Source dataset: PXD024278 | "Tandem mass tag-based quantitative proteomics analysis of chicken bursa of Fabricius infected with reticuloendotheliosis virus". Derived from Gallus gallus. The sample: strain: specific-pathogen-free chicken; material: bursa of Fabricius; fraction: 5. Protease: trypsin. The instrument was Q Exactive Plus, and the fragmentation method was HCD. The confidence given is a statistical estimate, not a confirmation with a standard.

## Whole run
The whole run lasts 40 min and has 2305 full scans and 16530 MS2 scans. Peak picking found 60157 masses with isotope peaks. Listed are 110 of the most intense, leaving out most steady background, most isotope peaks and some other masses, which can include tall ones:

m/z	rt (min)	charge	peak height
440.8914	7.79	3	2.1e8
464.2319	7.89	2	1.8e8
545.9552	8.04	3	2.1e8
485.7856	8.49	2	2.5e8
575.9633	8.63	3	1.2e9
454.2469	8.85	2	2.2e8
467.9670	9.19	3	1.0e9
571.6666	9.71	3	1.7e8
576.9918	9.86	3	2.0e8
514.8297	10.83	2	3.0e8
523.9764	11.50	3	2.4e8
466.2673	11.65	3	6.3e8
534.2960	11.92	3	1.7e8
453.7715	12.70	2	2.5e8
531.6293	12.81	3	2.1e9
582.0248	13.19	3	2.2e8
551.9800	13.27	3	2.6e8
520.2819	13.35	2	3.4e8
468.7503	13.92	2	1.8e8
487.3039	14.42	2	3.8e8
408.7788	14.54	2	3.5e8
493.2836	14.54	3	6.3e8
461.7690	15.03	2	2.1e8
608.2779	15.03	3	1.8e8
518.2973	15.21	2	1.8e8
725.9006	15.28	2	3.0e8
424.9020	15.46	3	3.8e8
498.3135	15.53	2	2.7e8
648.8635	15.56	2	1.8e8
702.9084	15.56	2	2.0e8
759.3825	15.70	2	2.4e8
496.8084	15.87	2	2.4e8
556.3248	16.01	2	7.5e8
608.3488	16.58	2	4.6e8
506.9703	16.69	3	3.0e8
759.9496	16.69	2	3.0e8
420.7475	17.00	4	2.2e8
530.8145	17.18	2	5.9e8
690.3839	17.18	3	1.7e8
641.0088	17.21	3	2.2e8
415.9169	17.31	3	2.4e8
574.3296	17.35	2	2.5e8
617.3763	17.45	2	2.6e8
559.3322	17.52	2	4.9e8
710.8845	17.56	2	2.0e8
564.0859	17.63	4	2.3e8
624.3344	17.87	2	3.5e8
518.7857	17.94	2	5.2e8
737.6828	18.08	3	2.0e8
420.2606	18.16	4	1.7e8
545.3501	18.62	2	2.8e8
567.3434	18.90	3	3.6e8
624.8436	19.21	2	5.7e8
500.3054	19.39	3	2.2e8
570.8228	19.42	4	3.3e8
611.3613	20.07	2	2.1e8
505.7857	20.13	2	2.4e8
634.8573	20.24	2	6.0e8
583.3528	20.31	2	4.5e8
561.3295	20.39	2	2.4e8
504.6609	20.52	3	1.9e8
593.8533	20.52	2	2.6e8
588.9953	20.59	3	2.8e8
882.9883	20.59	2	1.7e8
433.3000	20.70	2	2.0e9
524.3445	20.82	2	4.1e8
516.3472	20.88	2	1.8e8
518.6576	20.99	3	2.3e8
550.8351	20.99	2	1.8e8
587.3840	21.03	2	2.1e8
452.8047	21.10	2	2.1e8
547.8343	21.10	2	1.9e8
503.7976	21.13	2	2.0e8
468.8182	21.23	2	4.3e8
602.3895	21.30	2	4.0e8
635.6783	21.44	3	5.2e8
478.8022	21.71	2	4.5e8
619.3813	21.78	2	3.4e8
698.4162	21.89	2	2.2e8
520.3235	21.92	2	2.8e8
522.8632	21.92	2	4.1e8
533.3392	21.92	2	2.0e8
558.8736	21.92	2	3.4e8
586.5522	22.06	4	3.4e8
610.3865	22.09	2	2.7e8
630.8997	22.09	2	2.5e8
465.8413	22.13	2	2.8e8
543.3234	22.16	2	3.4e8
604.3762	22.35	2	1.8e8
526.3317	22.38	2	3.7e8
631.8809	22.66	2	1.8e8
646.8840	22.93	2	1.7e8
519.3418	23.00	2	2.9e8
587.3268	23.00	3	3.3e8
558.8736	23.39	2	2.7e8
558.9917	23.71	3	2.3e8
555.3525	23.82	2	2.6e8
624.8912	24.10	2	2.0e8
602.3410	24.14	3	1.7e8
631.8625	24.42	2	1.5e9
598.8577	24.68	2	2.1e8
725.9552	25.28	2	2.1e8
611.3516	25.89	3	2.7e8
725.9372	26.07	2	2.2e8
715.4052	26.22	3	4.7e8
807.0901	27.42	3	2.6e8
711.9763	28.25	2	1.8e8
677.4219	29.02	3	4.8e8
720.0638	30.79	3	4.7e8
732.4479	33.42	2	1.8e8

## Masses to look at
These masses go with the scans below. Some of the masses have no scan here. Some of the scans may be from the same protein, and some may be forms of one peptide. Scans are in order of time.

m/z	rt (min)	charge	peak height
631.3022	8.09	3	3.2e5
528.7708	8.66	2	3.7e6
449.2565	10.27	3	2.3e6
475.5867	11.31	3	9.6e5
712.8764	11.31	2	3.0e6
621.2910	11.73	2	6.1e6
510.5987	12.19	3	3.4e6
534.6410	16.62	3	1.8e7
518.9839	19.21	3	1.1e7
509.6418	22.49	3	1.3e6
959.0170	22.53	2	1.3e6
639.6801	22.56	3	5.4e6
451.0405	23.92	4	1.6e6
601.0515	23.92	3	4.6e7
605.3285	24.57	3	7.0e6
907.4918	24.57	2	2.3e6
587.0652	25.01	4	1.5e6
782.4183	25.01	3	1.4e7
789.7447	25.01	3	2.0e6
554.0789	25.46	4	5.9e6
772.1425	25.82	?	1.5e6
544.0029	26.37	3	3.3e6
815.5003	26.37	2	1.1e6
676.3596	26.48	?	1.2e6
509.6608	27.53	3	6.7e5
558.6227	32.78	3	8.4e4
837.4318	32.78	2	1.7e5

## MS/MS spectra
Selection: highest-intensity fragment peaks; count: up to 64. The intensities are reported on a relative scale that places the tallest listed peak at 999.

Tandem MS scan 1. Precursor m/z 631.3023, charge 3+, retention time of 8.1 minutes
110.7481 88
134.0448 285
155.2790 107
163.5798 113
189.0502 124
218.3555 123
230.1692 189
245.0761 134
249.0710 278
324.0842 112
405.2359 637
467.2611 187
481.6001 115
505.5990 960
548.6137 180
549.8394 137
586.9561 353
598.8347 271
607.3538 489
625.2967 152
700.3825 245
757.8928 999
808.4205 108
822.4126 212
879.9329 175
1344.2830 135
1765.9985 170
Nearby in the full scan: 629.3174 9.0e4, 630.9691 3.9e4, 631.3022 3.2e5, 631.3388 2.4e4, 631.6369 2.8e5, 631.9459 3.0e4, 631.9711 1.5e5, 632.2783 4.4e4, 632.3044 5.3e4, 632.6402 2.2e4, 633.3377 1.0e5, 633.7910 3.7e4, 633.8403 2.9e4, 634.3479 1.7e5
Matched peaks:
757.8928,b9 2+
607.3538,b6 2+
134.0448,y1
249.0710,y2
598.8347,b6-NH3 2+
700.3825,b8 2+
822.4126,b10 2+
230.1692,tag ion
879.9329,b11 2+
625.2967,p-H2O 3+
549.8394,b5 2+
245.0761,internal-ED
Sequence: [TMT6plex]-K[TMT6plex]REPEDEGDEDD (prob. 0.99)
Protein: Acidic leucine-rich nuclear phosphoprotein 32 family member (ANP32A, A0A8V0Z1K7)

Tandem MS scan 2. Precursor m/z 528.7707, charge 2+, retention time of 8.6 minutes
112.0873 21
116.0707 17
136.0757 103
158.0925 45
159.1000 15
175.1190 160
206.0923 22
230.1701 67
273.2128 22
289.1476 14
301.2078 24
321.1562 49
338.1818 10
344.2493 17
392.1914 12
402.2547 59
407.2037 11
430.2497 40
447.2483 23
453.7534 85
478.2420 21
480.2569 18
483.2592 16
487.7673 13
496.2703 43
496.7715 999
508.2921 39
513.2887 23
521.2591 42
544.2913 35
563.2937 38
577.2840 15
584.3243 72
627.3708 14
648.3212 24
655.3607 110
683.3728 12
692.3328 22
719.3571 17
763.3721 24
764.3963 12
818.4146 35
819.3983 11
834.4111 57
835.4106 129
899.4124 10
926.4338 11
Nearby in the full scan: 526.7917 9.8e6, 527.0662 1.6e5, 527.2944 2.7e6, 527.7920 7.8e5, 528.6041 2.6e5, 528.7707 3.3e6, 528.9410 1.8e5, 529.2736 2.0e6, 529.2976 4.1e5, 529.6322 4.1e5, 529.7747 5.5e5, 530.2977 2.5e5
Matched peaks:
496.7715,p-CH4SO 2+
175.1190,y1
655.3607,b5-CH4SO
136.0757,imm. Y
584.3243,b4-CH4SO
230.1701,tag ion
402.2547,a2
321.1562,y2-NH3
158.0925,y1-NH3
430.2497,b2
563.2937,y5-CH4SO
301.2078,b1
648.3212,b4
513.2887,b3-CH4SO
273.2128,a1
692.3328,y6-CH4SO
112.0873,imm. R-NH3
480.2569,y4
719.3571,b5
577.2840,b3
392.1914,y3-NH3
338.1818,y2
Sequence: [TMT6plex]-AEM[Oxidation]AAYR (prob. 0.99)
Protein: Isoleucine--tRNA ligase, cytoplasmic (IARS, A0A8V1AAK5)

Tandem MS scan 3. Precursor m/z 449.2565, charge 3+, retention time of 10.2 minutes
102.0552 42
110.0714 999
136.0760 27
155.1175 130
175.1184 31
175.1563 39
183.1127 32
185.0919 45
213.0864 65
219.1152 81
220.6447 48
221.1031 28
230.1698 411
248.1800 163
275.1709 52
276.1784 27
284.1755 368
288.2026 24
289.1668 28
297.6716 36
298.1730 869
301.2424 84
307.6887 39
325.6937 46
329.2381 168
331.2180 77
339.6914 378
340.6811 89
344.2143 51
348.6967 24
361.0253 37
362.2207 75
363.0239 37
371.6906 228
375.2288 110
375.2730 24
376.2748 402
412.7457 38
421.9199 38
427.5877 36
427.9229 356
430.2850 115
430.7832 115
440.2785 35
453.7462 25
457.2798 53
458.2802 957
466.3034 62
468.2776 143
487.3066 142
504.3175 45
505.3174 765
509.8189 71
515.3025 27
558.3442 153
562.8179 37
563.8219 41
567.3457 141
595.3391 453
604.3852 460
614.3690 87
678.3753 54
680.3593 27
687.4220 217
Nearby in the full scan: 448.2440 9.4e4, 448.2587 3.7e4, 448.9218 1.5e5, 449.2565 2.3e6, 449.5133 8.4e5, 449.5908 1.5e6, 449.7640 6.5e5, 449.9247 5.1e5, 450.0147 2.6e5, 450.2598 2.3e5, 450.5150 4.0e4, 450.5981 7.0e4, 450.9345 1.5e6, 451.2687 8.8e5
Matched peaks:
110.0714,imm. H
458.2802,b2
298.1730,b3 2+
505.3174,y2
604.3852,y3
595.3391,b3
230.1698,tag ion
376.2748,y1
427.9229,p-CH4SO 3+
371.6906,b4 2+
687.4220,y4-CH4SO
329.2381,b1
487.3066,y2-H2O
567.3457,a3
430.2850,a2
301.2424,a1
678.3753,b4-CH4SO
102.0552,imm. E
289.1668,b3-H2O 2+
Sequence: [TMT6plex]-VEHM[Oxidation]VEK[TMT6plex] (prob. 0.99)
Protein: Isoleucine--tRNA ligase, cytoplasmic (IARS, A0A8V1AAK5)

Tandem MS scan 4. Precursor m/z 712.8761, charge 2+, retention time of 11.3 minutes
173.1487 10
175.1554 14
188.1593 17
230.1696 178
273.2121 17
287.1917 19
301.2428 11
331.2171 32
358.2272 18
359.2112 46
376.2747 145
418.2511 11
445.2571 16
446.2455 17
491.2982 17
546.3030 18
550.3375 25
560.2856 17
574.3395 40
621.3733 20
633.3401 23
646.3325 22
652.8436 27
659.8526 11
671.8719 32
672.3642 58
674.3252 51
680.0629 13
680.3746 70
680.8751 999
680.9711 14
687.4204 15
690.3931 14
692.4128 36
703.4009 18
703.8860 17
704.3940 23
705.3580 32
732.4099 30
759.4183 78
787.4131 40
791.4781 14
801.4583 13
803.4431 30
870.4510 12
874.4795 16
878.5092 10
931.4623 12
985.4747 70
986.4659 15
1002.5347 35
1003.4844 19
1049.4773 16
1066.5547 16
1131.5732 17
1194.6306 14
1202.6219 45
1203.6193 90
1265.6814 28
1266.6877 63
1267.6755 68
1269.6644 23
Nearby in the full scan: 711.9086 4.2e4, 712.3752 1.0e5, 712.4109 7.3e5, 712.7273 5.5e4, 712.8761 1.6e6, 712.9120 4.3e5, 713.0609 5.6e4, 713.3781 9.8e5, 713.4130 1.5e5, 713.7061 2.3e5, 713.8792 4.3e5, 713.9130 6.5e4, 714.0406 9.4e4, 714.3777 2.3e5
Matched peaks:
680.8751,p-CH4SO 2+
230.1696,tag ion
376.2747,y1
759.4183,a5
985.4747,b7-CH4SO
674.3252,b4
359.2112,b1
787.4131,b5
574.3395,y3-CH4SO
1002.5347,y7-CH4SO
331.2171,a1
646.3325,a4
560.2856,b3
491.2982,y2
446.2455,b2
1066.5547,y7
1049.4773,b7
687.4204,y4-CH4SO
870.4510,b6-CH4SO
418.2511,a2
Sequence: [TMT6plex]-ESNNIM[Oxidation]DK[TMT6plex] (prob. 0.90)
Protein: Isoleucine--tRNA ligase, cytoplasmic (IARS, A0A8V1AAK5)

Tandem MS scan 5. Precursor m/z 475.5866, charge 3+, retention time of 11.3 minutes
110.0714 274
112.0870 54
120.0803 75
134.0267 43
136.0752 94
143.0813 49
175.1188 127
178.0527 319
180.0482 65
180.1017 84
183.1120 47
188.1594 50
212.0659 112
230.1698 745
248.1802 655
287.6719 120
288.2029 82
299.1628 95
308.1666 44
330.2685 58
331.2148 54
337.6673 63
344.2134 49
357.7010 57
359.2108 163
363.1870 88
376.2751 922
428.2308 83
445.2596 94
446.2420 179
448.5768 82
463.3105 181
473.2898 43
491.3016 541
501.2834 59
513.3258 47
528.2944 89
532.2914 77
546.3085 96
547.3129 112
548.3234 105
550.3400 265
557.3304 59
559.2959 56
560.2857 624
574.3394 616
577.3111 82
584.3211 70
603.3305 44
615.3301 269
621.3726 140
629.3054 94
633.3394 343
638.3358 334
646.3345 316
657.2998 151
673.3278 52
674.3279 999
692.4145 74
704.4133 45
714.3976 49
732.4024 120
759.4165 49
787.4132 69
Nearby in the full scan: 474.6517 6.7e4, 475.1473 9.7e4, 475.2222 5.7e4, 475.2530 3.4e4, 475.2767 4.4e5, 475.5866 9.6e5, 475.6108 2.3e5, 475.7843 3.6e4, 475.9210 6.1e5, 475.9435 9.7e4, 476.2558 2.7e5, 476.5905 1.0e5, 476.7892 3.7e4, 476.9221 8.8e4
The same neutral mass as scan 4, at another charge and at about the same time. Shared peaks include scan 4's b1, b2, b3, b4, b5, y1 and y2.
Matched peaks:
674.3279,b4
376.2751,y1
230.1698,tag ion
560.2857,b3
574.3394,y3-CH4SO
491.3016,y2
638.3358,y3
646.3345,a4
446.2420,b2
359.2108,b1
657.2998,b4-NH3
428.2308,b2-H2O
532.2914,a3
787.4132,b5
331.2148,a1
759.4165,a5
473.2898,y2-H2O
Sequence: [TMT6plex]-ESNNIM[Oxidation]DK[TMT6plex] (prob. 0.99)
Protein: Isoleucine--tRNA ligase, cytoplasmic (IARS, A0A8V1AAK5)

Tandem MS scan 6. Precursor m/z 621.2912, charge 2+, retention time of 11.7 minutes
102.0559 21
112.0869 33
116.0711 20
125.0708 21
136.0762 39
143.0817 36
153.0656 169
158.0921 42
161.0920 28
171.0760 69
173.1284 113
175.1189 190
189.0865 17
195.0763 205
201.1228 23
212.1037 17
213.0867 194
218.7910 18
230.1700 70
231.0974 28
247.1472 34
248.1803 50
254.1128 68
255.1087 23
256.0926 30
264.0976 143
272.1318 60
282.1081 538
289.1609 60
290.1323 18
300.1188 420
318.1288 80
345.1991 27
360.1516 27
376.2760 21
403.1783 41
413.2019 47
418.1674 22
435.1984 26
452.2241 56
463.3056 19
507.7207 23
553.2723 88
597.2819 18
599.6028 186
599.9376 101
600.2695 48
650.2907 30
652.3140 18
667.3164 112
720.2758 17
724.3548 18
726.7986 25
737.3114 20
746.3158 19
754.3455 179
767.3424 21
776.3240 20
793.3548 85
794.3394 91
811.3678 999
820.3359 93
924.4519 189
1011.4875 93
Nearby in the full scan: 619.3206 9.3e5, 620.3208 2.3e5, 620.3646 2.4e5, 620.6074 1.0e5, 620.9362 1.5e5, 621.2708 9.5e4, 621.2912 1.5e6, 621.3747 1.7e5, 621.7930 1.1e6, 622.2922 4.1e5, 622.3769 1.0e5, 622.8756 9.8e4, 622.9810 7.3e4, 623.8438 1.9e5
Matched peaks:
811.3678,y7
300.1188,b3-H2O
213.0867,b2-H2O
175.1189,y1
924.4519,y8
754.3455,y6
173.1284,internal-SL-CO
667.3164,y5
1011.4875,y9
794.3394,y7-NH3
553.2723,y4
793.3548,y7-H2O
318.1288,b3
171.0760,internal-TS-H2O
289.1609,y2
272.1318,y2-NH3
452.2241,y3
413.2019,b4-H2O
158.0921,y1-NH3
136.0762,imm. Y
112.0869,imm. R-NH3
650.2907,y5-NH3
231.0974,b2
161.0920,internal-TS-CO
360.1516,internal-GSNT
435.1984,y3-NH3
201.1228,internal-SL
102.0559,a1
290.1323,a3
189.0865,internal-TS
Sequence: [Acetyl]-STSLGSNTYNR (prob. 0.99)
Protein: Pre-mRNA-splicing factor RBM22 (RBM22, Q5ZM16)

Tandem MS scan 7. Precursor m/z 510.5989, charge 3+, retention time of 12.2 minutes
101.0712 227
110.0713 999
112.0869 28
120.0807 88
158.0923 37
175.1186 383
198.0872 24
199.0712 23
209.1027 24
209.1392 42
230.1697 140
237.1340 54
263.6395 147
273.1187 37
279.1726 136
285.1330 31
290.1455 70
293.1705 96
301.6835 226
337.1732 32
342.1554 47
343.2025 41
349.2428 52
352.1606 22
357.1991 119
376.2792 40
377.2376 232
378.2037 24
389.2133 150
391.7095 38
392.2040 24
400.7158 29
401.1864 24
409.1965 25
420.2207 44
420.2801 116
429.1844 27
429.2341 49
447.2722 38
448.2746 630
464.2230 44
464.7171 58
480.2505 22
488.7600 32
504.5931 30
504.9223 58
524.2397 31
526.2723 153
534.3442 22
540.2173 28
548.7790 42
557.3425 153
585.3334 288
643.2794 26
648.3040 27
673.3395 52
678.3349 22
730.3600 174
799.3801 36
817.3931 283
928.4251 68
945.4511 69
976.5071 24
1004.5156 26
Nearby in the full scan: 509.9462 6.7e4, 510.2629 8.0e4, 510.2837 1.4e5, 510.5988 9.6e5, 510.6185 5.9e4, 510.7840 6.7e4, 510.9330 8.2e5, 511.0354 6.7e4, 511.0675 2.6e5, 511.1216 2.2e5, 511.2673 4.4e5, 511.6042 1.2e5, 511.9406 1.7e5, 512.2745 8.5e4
Matched peaks:
110.0713,imm. H
448.2746,b2
175.1186,y1
585.3334,b3
817.3931,y7
377.2376,b1
101.0712,imm. Q
730.3600,y6
557.3425,a3
526.2723,y4
389.2133,y3
263.6395,y4 2+
230.1697,tag ion
357.1991,b4 2+
420.2801,a2
293.1705,b3 2+
120.0807,imm. F
290.1455,y2
945.4511,y8
928.4251,y8-NH3
504.9223,p-NH3 3+
464.7171,y8-NH3 2+
237.1340,internal-HV
673.3395,y5
349.2428,a1
342.1554,internal-GFH
464.2230,y8-H2O 2+
420.2207,b6-H2O 2+
209.1392,internal-HV-CO
391.7095,b5-H2O 2+
158.0923,y1-NH3
273.1187,y2-NH3
799.3801,y7-H2O
337.1732,y5 2+
285.1330,internal-FH
504.5931,p-H2O 3+
400.7158,b5 2+
112.0869,imm. R-NH3
429.1844,internal-SGFH
1004.5156,b7
409.1965,y7 2+
392.2040,b5-NH3 2+
209.1027,internal-AH
352.1606,internal-HVD
678.3349,b10 2+
Sequence: [TMT6plex]-FAHQSGFHVDR (prob. 0.99)
Protein: Isoleucine--tRNA ligase, cytoplasmic (IARS, A0A8V1AAK5)

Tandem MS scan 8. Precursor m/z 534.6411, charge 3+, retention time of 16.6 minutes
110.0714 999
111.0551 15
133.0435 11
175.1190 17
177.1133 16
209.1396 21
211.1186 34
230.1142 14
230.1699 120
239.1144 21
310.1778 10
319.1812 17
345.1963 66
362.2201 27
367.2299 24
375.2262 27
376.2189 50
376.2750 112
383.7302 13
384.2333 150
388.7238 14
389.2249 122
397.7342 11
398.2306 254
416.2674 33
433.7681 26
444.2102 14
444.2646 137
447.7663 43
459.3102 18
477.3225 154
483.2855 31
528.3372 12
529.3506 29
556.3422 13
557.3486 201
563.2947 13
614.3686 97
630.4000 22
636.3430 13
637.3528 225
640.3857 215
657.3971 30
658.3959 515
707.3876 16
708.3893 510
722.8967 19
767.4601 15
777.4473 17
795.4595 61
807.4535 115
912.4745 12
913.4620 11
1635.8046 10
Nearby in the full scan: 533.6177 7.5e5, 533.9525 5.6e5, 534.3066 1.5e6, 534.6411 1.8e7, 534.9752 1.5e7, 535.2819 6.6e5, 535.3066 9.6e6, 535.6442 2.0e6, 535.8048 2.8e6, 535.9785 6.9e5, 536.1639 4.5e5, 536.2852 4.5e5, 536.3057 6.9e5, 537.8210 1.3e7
Matched peaks:
110.0714,imm. H
658.3959,b4
708.3893,y4
398.2306,b5 2+
637.3528,y3
640.3857,b4-H2O
557.3486,b3
477.3225,y2
444.2646,b2
389.2249,b5-H2O 2+
230.1699,tag ion
807.4535,y5
376.2750,y1
345.1963,b1
795.4595,b5
447.7663,b6 2+
211.1186,internal-TH-CO
416.2674,a2
483.2855,b7 2+
529.3506,a3
630.4000,a4
239.1144,internal-TH
459.3102,y2-H2O
319.1812,y3 2+
777.4473,b5-H2O
767.4601,a5
563.2947,b8 2+
133.0435,imm. C(cam)
310.1778,y3-H2O 2+
Sequence: [TMT6plex]-DVITHVAC[Carbamidomethyl]TK[TMT6plex] (prob. 0.99)
Protein: peptidylprolyl isomerase (PPWD1, F1NAJ2)

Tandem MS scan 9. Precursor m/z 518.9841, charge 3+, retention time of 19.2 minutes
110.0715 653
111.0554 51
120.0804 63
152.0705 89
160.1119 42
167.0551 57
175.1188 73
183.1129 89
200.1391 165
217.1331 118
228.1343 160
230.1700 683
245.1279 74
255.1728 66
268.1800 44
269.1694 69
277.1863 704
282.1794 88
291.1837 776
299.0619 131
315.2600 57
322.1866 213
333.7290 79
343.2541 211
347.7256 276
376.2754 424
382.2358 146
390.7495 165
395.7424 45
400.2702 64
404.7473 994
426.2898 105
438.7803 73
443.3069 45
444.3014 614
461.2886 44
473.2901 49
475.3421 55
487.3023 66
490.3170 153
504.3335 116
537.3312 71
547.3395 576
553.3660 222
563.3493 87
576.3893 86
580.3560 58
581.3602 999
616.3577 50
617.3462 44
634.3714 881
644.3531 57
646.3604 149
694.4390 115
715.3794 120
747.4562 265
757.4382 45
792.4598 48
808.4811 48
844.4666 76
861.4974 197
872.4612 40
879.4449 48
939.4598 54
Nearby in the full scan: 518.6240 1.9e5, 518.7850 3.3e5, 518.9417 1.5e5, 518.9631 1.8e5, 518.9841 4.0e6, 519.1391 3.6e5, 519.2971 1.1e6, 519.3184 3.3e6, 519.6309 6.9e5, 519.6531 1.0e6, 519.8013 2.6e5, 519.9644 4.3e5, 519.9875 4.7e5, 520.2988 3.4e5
Matched peaks:
581.3602,b3
404.7473,b5 2+
634.3714,y4
291.1837,b3 2+
230.1700,tag ion
110.0715,imm. H
444.3014,b2
547.3395,y3
376.2754,y1
347.7256,b4 2+
747.4562,y5
553.3660,a3
343.2541,b1
861.4974,y6
200.1391,internal-LN-CO
228.1343,internal-LN
490.3170,y2
694.4390,b4
426.2898,b2-H2O
282.1794,b3-H2O 2+
563.3493,b3-H2O
844.4666,y6-NH3
315.2600,a1
616.3577,y4-H2O
473.2901,y2-NH3
808.4811,b5
395.7424,b5-H2O 2+
461.2886,b6 2+
617.3462,y4-NH3
Sequence: [TMT6plex]-LTHLNLSGNK[TMT6plex] (prob. 0.99)
Protein: Acidic leucine-rich nuclear phosphoprotein 32 family member (ANP32A, A0A8V0Z1K7)

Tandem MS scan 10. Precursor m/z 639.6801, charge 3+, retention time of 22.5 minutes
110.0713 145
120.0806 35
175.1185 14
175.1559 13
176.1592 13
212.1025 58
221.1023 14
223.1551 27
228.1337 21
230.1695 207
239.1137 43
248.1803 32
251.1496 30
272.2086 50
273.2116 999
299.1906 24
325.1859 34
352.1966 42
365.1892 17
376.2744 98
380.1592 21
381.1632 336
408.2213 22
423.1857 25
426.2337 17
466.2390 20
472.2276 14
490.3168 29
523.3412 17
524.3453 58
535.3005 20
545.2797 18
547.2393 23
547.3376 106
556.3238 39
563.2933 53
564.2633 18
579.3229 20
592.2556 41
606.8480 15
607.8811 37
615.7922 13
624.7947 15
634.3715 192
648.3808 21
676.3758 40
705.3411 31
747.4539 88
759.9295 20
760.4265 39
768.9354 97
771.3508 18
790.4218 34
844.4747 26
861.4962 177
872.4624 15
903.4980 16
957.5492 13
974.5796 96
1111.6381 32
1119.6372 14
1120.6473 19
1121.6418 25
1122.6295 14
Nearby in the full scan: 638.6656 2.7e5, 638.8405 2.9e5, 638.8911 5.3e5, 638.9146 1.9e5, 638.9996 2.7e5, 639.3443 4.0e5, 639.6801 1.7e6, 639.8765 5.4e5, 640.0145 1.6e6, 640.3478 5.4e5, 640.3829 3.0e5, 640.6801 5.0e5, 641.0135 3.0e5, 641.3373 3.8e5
Against scan 9, the neutral mass is about 362.09 Da heavier. The peaks in common include scan 9's y1, y2, y3, y4, y5 and y6. Moved by the same mass, divided by the ion's charge: scan 9's b1 to 705.3411 (b4 here), b3 2+ to 472.2276 (b6 2+ here).
Matched peaks:
381.1632,b1
230.1695,tag ion
634.3715,y4
861.4962,y6
110.0713,imm. H
547.3376,y3
376.2744,y1
768.9354,y12 2+
974.5796,y7
747.4539,y5
212.1025,internal-PN
563.2933,internal-PNLTH
239.1137,internal-TH
352.1966,internal-LTH
592.2556,b3
676.3758,internal-PNLTHL
760.4265,y12-NH3 2+
556.3238,y8 2+
325.1859,internal-PNL
1111.6381,y8
705.3411,b4
251.1496,internal-HL
490.3168,y2
223.1551,internal-HL-CO
844.4747,y6-NH3
228.1337,internal-NL
759.9295,y12-H2O 2+
466.2390,internal-NLTH
564.2633,a3
365.1892,internal-HLN
426.2337,internal-PNLT
606.8480,y9 2+
472.2276,b6 2+
221.1023,internal-TH-H2O
957.5492,y7-NH3
Sequence: [TMT6plex]-C[Trioxidation]PNLTHLNLSGNK[TMT6plex] (prob. 0.90)
Protein: Acidic leucine-rich nuclear phosphoprotein 32 family member (ANP32A, A0A8V0Z1K7)

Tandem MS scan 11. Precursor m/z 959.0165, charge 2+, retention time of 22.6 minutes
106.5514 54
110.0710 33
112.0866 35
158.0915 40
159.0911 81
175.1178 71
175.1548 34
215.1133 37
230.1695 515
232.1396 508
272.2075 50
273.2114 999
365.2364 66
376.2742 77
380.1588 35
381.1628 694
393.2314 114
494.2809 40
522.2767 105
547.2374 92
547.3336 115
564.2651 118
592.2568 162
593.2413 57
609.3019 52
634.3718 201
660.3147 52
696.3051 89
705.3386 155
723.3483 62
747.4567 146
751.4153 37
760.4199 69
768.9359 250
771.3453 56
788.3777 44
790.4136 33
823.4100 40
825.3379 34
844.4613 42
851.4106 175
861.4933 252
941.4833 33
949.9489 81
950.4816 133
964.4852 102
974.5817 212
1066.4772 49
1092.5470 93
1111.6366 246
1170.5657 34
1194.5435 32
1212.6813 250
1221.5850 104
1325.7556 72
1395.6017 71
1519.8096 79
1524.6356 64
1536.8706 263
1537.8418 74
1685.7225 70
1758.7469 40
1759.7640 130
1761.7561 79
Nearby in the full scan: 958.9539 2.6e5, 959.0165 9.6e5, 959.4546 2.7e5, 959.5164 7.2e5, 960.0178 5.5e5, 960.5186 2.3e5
Same neutral mass as scan 10, at another charge and at about the same time. Shared peaks include that scan's y1, y3, y4, y5, y6, y7, y8 and y12 2+.
Matched peaks:
381.1628,b1
230.1695,tag ion
1536.8706,y12
861.4933,y6
1212.6813,y9
768.9359,y12 2+
1111.6366,y8
974.5817,y7
634.3718,y4
592.2568,b3
705.3386,b4
747.4567,y5
564.2651,a3
547.3336,y3
376.2742,y1
1325.7556,y10
760.4199,y12-NH3 2+
788.3777,b5-H2O
844.4613,y6-NH3
1170.5657,b8
110.0710,imm. H
Sequence: [TMT6plex]-C[Trioxidation]PNLTHLNLSGNK[TMT6plex] (prob. 0.90)
Protein: Acidic leucine-rich nuclear phosphoprotein 32 family member (ANP32A, A0A8V0Z1K7)

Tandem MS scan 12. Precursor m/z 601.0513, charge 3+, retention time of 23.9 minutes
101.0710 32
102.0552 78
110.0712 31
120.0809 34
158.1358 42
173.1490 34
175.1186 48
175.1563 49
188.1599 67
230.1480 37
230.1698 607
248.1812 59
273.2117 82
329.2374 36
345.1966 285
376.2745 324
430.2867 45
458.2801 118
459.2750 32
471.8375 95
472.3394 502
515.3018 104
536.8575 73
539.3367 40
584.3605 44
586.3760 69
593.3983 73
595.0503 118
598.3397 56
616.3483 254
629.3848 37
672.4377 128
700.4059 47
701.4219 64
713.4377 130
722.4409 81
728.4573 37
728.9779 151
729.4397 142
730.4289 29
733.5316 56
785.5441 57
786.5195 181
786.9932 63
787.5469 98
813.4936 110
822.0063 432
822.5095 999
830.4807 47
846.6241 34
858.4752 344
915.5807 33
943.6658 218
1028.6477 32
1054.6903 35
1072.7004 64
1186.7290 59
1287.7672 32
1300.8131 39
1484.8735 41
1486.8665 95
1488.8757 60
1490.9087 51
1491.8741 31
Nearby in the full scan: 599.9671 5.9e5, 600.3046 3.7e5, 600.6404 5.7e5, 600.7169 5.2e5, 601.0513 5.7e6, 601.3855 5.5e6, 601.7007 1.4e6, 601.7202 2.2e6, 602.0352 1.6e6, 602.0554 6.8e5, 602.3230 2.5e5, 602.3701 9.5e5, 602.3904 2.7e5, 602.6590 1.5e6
Matched peaks:
230.1698,tag ion
472.3394,y4 2+
858.4752,b6
376.2745,y1
345.1966,b1
616.3483,b4
943.6658,y4
728.9779,y9 2+
729.4397,b5
713.4377,b9 2+
672.4377,y8 2+
595.0503,p-H2O 3+
458.2801,b2
515.3018,b3
102.0552,imm. E
536.8575,y5 2+
593.3983,y6 2+
1072.7004,y5
733.5316,y2
598.3397,b4-H2O
830.4807,a6
430.2867,a2
1054.6903,y5-H2O
Sequence: [TMT6plex]-DLGTIEPLK[TMT6plex]K[TMT6plex] (prob. 0.99)
Protein: Acidic leucine-rich nuclear phosphoprotein 32 family member (ANP32A, A0A8V0Z1K7)

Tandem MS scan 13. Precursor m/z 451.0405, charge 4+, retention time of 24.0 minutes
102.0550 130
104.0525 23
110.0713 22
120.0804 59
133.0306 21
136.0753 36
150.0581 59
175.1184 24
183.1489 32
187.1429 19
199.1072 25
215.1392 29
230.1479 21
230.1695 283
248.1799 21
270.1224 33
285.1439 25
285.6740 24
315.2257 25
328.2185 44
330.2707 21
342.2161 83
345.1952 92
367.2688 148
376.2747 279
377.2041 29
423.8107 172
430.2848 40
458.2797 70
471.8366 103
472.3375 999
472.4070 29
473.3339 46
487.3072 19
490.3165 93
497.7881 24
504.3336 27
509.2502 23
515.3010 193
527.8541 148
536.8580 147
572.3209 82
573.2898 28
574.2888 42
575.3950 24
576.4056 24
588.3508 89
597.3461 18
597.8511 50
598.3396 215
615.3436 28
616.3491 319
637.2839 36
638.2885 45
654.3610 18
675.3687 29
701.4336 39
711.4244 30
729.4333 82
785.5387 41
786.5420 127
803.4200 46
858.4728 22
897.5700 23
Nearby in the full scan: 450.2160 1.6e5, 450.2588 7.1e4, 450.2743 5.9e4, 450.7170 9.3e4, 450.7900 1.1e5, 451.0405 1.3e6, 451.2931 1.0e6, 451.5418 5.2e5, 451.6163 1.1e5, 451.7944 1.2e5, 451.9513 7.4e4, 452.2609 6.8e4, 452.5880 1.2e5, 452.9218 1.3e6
The same neutral mass as scan 12, in a different charge state and at about the same time. The peaks in common include scan 12's b2, b3, b4, b5, b6, y1, y4 2+ and y5 2+.
Matched peaks:
472.3375,y4 2+
616.3491,b4
230.1695,tag ion
376.2747,y1
598.3396,b4-H2O
515.3010,b3
423.8107,y3 2+
527.8541,y5-H2O 2+
367.2688,y2 2+
536.8580,y5 2+
102.0550,imm. E
345.1952,b1
588.3508,a4
729.4333,b5
458.2797,b2
430.2848,a2
701.4336,a5
711.4244,b5-H2O
215.1392,internal-TI
315.2257,y4 3+
858.4728,b6
487.3072,a3
187.1429,internal-TI-CO
Sequence: [TMT6plex]-DLGTIEPLK[TMT6plex]K[TMT6plex] (prob. 0.99)
Protein: Acidic leucine-rich nuclear phosphoprotein 32 family member (ANP32A, A0A8V0Z1K7)

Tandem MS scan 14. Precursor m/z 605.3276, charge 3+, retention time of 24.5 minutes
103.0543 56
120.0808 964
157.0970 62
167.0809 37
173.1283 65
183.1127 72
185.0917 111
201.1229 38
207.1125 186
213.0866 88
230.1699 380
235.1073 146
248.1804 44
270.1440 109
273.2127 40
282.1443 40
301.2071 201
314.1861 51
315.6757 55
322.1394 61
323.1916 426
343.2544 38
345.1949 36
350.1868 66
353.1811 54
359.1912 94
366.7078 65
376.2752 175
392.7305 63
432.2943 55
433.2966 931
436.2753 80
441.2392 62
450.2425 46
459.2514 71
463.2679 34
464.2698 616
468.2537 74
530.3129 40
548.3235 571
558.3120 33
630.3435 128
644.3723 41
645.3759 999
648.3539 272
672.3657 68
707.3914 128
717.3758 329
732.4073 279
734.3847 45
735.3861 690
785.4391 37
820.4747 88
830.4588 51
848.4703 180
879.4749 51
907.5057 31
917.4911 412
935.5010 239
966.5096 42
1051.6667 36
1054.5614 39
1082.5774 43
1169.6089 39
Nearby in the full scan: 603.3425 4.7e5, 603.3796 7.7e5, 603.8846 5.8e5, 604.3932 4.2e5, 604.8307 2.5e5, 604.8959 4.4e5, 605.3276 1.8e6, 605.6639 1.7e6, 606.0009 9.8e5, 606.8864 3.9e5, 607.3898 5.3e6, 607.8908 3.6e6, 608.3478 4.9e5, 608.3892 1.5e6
Matched peaks:
645.3759,y4
120.0808,imm. F
433.2966,y2
735.3861,b5
464.2698,b2
548.3235,y3
323.1916,y4 2+
917.4911,b7-H2O
230.1699,tag ion
717.3758,b5-H2O
732.4073,y5
648.3539,b4
935.5010,b7
301.2071,b1
207.1125,internal-SF-CO
848.4703,b6
376.2752,y1
235.1073,internal-SF
630.3435,b4-H2O
707.3914,a5
185.0917,internal-PS
820.4747,a6
213.0866,internal-PD
436.2753,a2
183.1127,internal-SI-H2O
366.7078,y5 2+
173.1283,internal-SI-CO
157.0970,internal-PS-CO
322.1394,internal-SFS
879.4749,y6
830.4588,b6-H2O
314.1861,y4-H2O 2+
1082.5774,b8
966.5096,y7
273.2127,a1
530.3129,y3-H2O
1169.6089,b9
201.1229,internal-SI
167.0809,internal-PS-H2O
907.5057,a7
Sequence: [TMT6plex]-AYPSSISFSPDGK[TMT6plex] (prob. 0.99)
Protein: peptidylprolyl isomerase (PPWD1, F1NAJ2)

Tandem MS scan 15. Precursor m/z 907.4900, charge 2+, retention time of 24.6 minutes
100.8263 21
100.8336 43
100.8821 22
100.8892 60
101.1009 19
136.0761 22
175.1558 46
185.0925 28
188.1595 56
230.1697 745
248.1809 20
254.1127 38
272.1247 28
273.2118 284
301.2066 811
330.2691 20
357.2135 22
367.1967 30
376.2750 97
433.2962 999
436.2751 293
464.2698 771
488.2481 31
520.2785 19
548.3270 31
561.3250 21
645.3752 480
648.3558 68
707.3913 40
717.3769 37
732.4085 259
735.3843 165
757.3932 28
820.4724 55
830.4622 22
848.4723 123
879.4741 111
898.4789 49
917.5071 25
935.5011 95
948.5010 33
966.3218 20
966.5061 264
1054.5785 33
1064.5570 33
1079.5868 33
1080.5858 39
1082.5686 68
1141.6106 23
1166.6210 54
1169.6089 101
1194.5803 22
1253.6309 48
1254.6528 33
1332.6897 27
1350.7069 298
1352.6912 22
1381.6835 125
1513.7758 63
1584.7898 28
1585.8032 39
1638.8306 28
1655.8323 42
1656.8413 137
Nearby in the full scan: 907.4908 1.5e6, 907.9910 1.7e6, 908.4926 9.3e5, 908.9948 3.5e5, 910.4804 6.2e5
The same neutral mass as scan 14, at another charge and at about the same time. Shared peaks include scan 14's b9, y1, y2, y3, y4, y5, y6 and y7.
Matched peaks:
433.2962,y2
301.2066,b1
464.2698,b2
230.1697,tag ion
645.3752,y4
1350.7069,y11
436.2751,a2
273.2118,a1
966.5061,y7
732.4085,y5
735.3843,b5
1381.6835,b11
848.4723,b6
879.4741,y6
1169.6089,b9
376.2750,y1
935.5011,b7
1082.5686,b8
648.3558,b4
1513.7758,y12
820.4724,a6
1166.6210,y9
898.4789,p-H2O 2+
707.3913,a5
1080.5858,y8 13C
254.1127,internal-PSS-H2O
717.3769,b5-H2O
1054.5785,a8
1079.5868,y8
1064.5570,b8-H2O
948.5010,y7-H2O
548.3270,y3
757.3932,y12 2+
185.0925,internal-PS
272.1247,internal-PSS
1332.6897,y11-H2O
1141.6106,a9
136.0761,imm. Y
830.4622,b6-H2O
561.3250,b3
Sequence: [TMT6plex]-AYPSSISFSPDGK[TMT6plex] (prob. 0.99)
Protein: peptidylprolyl isomerase (PPWD1, F1NAJ2)

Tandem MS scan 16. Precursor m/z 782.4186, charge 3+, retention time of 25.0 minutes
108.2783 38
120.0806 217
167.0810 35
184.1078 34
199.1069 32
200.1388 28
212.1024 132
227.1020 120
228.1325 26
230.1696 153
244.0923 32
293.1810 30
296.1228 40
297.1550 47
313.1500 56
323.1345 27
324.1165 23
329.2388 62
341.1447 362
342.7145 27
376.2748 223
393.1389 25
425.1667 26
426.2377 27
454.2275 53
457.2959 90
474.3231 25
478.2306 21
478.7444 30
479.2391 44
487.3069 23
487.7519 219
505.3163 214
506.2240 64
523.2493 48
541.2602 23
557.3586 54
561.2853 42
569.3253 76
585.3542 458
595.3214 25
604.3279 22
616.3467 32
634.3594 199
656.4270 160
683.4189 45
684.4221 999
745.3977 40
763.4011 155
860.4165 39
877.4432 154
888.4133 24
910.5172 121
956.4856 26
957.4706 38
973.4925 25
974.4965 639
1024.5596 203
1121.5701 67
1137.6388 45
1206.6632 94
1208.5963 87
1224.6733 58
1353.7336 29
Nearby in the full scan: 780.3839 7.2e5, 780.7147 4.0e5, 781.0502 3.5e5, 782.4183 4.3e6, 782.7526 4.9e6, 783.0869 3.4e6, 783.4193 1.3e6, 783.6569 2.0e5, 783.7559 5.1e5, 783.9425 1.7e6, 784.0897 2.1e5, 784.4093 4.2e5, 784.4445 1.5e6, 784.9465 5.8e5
Matched peaks:
684.4221,b4
974.4965,y6
585.3542,b3
341.1447,internal-PEN
376.2748,y1
487.7519,y6 2+
120.0806,imm. F
505.3163,y2
1024.5596,b7
634.3594,y3
656.4270,a4
763.4011,y4
877.4432,y5
230.1696,tag ion
212.1024,internal-PN
910.5172,b6
227.1020,internal-PE
1206.6632,b9-H2O
457.2959,b2
1208.5963,y8
1121.5701,y7
329.2388,b1
1224.6733,b9
557.3586,a3
454.2275,internal-QVPE
1137.6388,b8
479.2391,y6-NH3 2+
561.2853,y7 2+
745.3977,y4-H2O
860.4165,y5-NH3
957.4706,y6-NH3
184.1078,internal-PN-CO
616.3467,y3-H2O
199.1069,internal-PE-CO
244.0923,internal-EN
478.7444,y6-H2O 2+
1353.7336,b10-H2O
200.1388,internal-QV-CO
323.1345,internal-PEN-H2O
956.4856,y6-H2O
228.1325,internal-QV
487.3069,y2-H2O
541.2602,internal-PENIS
Sequence: [TMT6plex]-VQQVPENISFPNEEEK[TMT6plex] (prob. 0.99)
Protein: Isoleucine--tRNA ligase, cytoplasmic (IARS, A0A8V1AAK5)

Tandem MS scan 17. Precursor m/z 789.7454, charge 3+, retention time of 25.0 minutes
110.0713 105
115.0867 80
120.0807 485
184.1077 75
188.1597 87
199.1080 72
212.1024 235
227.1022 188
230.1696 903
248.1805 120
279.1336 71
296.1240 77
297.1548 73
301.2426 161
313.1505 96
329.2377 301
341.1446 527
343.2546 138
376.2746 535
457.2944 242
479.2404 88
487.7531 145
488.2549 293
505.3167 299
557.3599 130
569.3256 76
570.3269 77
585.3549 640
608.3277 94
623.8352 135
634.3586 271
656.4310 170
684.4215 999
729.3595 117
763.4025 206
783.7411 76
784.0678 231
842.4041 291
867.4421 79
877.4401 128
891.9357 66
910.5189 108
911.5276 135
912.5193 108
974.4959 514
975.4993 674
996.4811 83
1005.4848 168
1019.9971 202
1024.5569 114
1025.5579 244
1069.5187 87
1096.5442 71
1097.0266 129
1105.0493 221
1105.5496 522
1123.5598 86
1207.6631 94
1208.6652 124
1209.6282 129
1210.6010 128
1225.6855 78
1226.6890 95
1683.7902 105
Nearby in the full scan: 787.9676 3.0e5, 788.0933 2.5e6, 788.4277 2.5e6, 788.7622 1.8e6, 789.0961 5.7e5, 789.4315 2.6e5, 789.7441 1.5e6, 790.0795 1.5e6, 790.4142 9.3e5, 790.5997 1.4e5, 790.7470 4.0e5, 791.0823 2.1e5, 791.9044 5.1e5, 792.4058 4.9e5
Matched peaks: no assignments
Sequence: no confident match

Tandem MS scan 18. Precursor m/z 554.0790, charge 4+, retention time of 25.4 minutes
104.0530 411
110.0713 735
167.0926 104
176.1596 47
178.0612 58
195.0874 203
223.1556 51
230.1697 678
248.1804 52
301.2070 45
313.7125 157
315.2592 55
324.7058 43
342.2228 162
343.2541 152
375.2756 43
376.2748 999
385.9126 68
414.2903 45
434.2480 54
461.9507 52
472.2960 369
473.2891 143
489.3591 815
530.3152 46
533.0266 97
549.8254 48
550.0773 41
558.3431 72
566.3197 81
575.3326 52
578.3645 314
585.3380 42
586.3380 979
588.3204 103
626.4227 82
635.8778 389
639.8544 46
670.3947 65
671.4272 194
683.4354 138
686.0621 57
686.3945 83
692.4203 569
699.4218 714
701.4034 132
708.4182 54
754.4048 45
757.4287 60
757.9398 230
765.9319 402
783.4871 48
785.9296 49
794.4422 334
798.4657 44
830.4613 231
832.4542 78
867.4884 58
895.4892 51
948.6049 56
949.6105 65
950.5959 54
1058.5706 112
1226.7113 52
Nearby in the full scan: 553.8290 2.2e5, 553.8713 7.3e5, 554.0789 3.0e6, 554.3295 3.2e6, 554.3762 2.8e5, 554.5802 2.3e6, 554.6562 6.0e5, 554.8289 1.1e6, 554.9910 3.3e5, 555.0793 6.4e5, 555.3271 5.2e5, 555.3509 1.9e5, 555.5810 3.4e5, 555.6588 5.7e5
Matched peaks:
376.2748,y1
586.3380,b3
489.3591,y2
110.0713,imm. H
699.4218,b4
230.1697,tag ion
692.4203,y8 2+
104.0530,imm. M
765.9319,b9 2+
635.8778,y7 2+
472.2960,b2
794.4422,b10 2+
578.3645,y6 2+
830.4613,b5
757.9398,y9 2+
195.0874,internal-GH
671.4272,a4
342.2228,y4 2+
313.7125,y3 2+
343.2541,b1
473.2891,internal-DK[TMT6plex]
683.4354,y4
701.4034,internal-LDK[TMT6plex]D
1058.5706,b7
167.0926,internal-GH-CO
588.3204,internal-DK[TMT6plex]D
626.4227,y3
558.3431,a3
385.9126,y6 3+
315.2592,a1
708.4182,b8 2+
461.9507,y8 3+
785.9296,b10-NH3 2+
549.8254,p-NH3 4+
530.3152,internal-K[TMT6plex]DG
798.4657,y5
550.0773,p-NH3 4+ 13C
Sequence: [TMT6plex]-LENLMLDK[TMT6plex]DGHIK[TMT6plex] (prob. 0.99)
Protein: non-specific serine/threonine protein kinase (LOC101750560, A0A8V0Y2F4)

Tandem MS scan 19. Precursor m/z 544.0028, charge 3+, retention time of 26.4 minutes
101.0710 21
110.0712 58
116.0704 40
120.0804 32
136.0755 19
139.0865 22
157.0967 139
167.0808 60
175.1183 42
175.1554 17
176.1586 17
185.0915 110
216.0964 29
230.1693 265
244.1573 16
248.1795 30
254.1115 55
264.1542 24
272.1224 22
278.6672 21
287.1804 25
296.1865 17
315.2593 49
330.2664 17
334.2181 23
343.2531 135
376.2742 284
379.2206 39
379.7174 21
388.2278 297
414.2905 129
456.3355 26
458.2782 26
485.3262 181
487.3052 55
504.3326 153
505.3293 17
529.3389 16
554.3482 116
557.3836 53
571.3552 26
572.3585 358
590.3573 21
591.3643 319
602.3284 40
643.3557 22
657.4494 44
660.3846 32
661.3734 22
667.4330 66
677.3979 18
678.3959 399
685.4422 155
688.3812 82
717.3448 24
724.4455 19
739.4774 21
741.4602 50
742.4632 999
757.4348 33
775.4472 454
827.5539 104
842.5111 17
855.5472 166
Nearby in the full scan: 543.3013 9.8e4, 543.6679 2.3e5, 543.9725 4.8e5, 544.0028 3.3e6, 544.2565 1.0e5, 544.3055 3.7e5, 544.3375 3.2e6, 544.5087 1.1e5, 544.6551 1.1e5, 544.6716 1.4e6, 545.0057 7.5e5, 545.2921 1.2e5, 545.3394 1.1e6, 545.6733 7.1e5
Matched peaks:
742.4632,b6
775.4472,y5
678.3959,y4
572.3585,b4
591.3643,y3
388.2278,y5 2+
376.2742,y1
230.1693,tag ion
485.3262,b3
855.5472,b7
685.4422,b5
504.3326,y2
157.0967,internal-PS-CO
343.2531,b1
414.2905,b2
554.3482,b4-H2O
185.0915,internal-PS
827.5539,a7
667.4330,b5-H2O
167.0808,internal-PS-H2O
487.3052,y2-NH3
254.1115,internal-PSS-H2O
315.2593,a1
657.4494,a5
379.2206,y5-H2O 2+
757.4348,y5-H2O
660.3846,y4-H2O
216.0964,internal-SQ
287.1804,y3-H2O 2+
272.1224,internal-PSS
661.3734,y4-NH3
101.0710,imm. Q
379.7174,y5-NH3 2+
296.1865,y3 2+
244.1573,y2-NH3 2+
Sequence: [TMT6plex]-LAASLGLPSSQK[TMT6plex] (prob. 0.99)
Protein: Small ribosomal subunit protein mS39 (PTCD3, A0A8V0YWH6)

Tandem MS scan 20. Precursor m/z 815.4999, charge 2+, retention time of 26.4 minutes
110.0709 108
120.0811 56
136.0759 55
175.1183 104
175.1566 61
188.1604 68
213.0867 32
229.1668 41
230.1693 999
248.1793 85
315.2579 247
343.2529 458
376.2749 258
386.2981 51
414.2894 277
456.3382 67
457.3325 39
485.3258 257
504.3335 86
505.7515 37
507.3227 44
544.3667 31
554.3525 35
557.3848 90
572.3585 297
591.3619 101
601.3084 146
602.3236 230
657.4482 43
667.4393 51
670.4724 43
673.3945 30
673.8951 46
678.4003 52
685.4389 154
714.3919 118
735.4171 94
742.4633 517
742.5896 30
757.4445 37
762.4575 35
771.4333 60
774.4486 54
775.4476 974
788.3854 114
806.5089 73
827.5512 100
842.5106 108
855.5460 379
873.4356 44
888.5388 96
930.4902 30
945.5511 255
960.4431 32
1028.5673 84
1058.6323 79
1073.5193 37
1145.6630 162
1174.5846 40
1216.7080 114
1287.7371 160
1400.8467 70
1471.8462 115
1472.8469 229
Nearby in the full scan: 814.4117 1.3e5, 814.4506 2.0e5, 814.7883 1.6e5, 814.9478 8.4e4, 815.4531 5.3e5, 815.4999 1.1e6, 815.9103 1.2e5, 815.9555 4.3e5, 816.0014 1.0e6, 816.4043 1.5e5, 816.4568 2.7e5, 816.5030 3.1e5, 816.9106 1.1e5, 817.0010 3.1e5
The same neutral mass as scan 19, at another charge and at about the same time. The peaks in common include scan 19's b5, b6, b7, y1, y2, y3, y4 and y5.
Matched peaks:
230.1693,tag ion
775.4476,y5
742.4633,b6
343.2529,b1
855.5460,b7
572.3585,b4
414.2894,b2
376.2749,y1
485.3258,b3
945.5511,y7
315.2579,a1
1145.6630,y9
1287.7371,y11
685.4389,b5
1216.7080,y10
591.3619,y3
827.5512,a7
888.5388,y6
504.3335,y2
1058.6323,y8
678.4003,y4
667.4393,b5-H2O
386.2981,a2
657.4482,a5
457.3325,a3
757.4445,y5-H2O
554.3525,b4-H2O
544.3667,a4
Sequence: [TMT6plex]-LAASLGLPSSQK[TMT6plex] (prob. 0.99)
Protein: Small ribosomal subunit protein mS39 (PTCD3, A0A8V0YWH6)

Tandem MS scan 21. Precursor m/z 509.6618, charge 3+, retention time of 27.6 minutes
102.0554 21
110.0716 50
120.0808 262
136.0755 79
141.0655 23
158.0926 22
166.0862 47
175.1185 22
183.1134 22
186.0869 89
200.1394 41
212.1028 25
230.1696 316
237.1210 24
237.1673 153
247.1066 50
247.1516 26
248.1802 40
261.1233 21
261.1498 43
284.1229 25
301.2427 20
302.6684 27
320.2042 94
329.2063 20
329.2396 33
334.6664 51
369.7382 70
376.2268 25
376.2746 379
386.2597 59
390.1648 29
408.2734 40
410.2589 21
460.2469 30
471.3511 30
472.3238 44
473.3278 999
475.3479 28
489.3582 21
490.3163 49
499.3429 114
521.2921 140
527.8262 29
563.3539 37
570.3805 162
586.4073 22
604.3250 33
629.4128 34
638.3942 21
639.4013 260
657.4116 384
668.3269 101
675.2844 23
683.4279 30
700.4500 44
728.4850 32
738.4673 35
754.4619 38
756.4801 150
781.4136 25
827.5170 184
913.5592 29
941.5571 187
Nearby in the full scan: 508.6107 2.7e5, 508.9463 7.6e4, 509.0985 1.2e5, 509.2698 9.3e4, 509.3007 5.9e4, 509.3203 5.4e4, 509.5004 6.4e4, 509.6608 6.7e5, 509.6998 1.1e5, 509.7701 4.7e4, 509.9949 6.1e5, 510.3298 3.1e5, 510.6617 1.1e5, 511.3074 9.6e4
Matched peaks:
473.3278,y2
657.4116,b5
376.2746,y1
230.1696,tag ion
639.4013,b5-H2O
941.5571,b8
827.5170,b7
570.3805,b4
237.1673,y2 2+
756.4801,b6
499.3429,b3
186.0869,internal-AN
386.2597,b2
700.4500,y4
754.4619,y5-NH3
738.4673,b6-H2O
629.4128,a5
329.2396,b1
728.4850,a6
683.4279,y4-NH3
471.3511,a3
913.5592,a8
158.0926,internal-AN-CO
586.4073,y3
301.2427,a1
Sequence: [TMT6plex]-VGLASVANLPK[TMT6plex] (prob. 0.99)
Protein: Acidic leucine-rich nuclear phosphoprotein 32 family member (ANP32A, A0A8V0Z1K7)

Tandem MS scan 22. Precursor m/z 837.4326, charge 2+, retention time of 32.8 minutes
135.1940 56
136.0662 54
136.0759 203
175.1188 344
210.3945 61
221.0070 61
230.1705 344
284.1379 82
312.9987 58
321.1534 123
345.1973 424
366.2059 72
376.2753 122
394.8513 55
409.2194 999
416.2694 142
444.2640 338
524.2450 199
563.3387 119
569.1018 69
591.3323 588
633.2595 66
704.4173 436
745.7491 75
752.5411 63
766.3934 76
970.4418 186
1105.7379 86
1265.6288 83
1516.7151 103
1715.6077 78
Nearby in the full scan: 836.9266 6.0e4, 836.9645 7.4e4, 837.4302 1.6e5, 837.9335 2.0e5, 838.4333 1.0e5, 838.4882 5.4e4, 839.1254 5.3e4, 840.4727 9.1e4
Matched peaks:
409.2194,y3
591.3323,b3
704.4173,b4
345.1973,b1
175.1188,y1
230.1705,tag ion
444.2640,b2
136.0759,imm. Y
524.2450,y4
970.4418,y7
416.2694,a2
321.1534,y2-NH3
563.3387,a3
1265.6288,b8
284.1379,internal-PW
Sequence: [TMT6plex]-DVFLPWYN[Deamidated]AYR (prob. 0.99)
Protein: Isoleucine--tRNA ligase, cytoplasmic (IARS, A0A8V1AAK5)

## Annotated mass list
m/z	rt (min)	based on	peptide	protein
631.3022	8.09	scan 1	[TMT6plex]-K[TMT6plex]REPEDEGDEDD	ANP32A
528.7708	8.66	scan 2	[TMT6plex]-AEM[Oxidation]AAYR	IARS
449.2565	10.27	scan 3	[TMT6plex]-VEHM[Oxidation]VEK[TMT6plex]	IARS
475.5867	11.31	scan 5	[TMT6plex]-ESNNIM[Oxidation]DK[TMT6plex]	IARS
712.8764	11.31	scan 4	[TMT6plex]-ESNNIM[Oxidation]DK[TMT6plex]	IARS
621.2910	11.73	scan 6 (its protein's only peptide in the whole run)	[Acetyl]-STSLGSNTYNR	RBM22 (rests on one peptide)
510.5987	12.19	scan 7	[TMT6plex]-FAHQSGFHVDR	IARS
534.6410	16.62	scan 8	[TMT6plex]-DVITHVAC[Carbamidomethyl]TK[TMT6plex]	PPWD1
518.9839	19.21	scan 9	[TMT6plex]-LTHLNLSGNK[TMT6plex]	ANP32A
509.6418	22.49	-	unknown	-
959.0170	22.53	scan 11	[TMT6plex]-C[Trioxidation]PNLTHLNLSGNK[TMT6plex]	ANP32A
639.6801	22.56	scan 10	[TMT6plex]-C[Trioxidation]PNLTHLNLSGNK[TMT6plex]	ANP32A
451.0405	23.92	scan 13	[TMT6plex]-DLGTIEPLK[TMT6plex]K[TMT6plex]	ANP32A
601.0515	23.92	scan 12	[TMT6plex]-DLGTIEPLK[TMT6plex]K[TMT6plex]	ANP32A
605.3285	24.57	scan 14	[TMT6plex]-AYPSSISFSPDGK[TMT6plex]	PPWD1
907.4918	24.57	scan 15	[TMT6plex]-AYPSSISFSPDGK[TMT6plex]	PPWD1
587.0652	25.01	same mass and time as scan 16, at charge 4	[TMT6plex]-VQQVPENISFPNEEEK[TMT6plex]	IARS
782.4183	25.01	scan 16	[TMT6plex]-VQQVPENISFPNEEEK[TMT6plex]	IARS
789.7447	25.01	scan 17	unknown	-
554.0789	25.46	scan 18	[TMT6plex]-LENLMLDK[TMT6plex]DGHIK[TMT6plex]	non-specific serine/threonine protein kinase (A0A8V0Y2F4)
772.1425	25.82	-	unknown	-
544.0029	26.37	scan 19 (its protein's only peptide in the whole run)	[TMT6plex]-LAASLGLPSSQK[TMT6plex]	PTCD3 (rests on one peptide)
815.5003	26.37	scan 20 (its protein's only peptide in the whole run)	[TMT6plex]-LAASLGLPSSQK[TMT6plex]	PTCD3 (rests on one peptide)
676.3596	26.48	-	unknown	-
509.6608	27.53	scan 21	[TMT6plex]-VGLASVANLPK[TMT6plex]	ANP32A
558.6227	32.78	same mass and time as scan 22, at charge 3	[TMT6plex]-DVFLPWYN[Deamidated]AYR	IARS
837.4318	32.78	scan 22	[TMT6plex]-DVFLPWYN[Deamidated]AYR	IARS

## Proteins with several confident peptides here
- Scans 1, 9, 10, 11, 12, 13 and 21: 5 peptides of Acidic leucine-rich nuclear phosphoprotein 32 family member (ANP32A, A0A8V0Z1K7). These scans cover residues 89-99, 124-136, 139-148 and 307-318 of its 318 residues.
- Scans 2, 3, 4, 5, 7, 16 and 22: 6 peptides of Isoleucine--tRNA ligase, cytoplasmic (IARS, A0A8V1AAK5). These scans cover residues 18-33, 87-97, 435-441, 667-677, 704-711 and 726-732 of its 1281 residues.
- Scans 8, 14 and 15: 2 peptides of peptidylprolyl isomerase (PPWD1, F1NAJ2). These scans cover residues 70-79 and 260-272 of its 625 residues.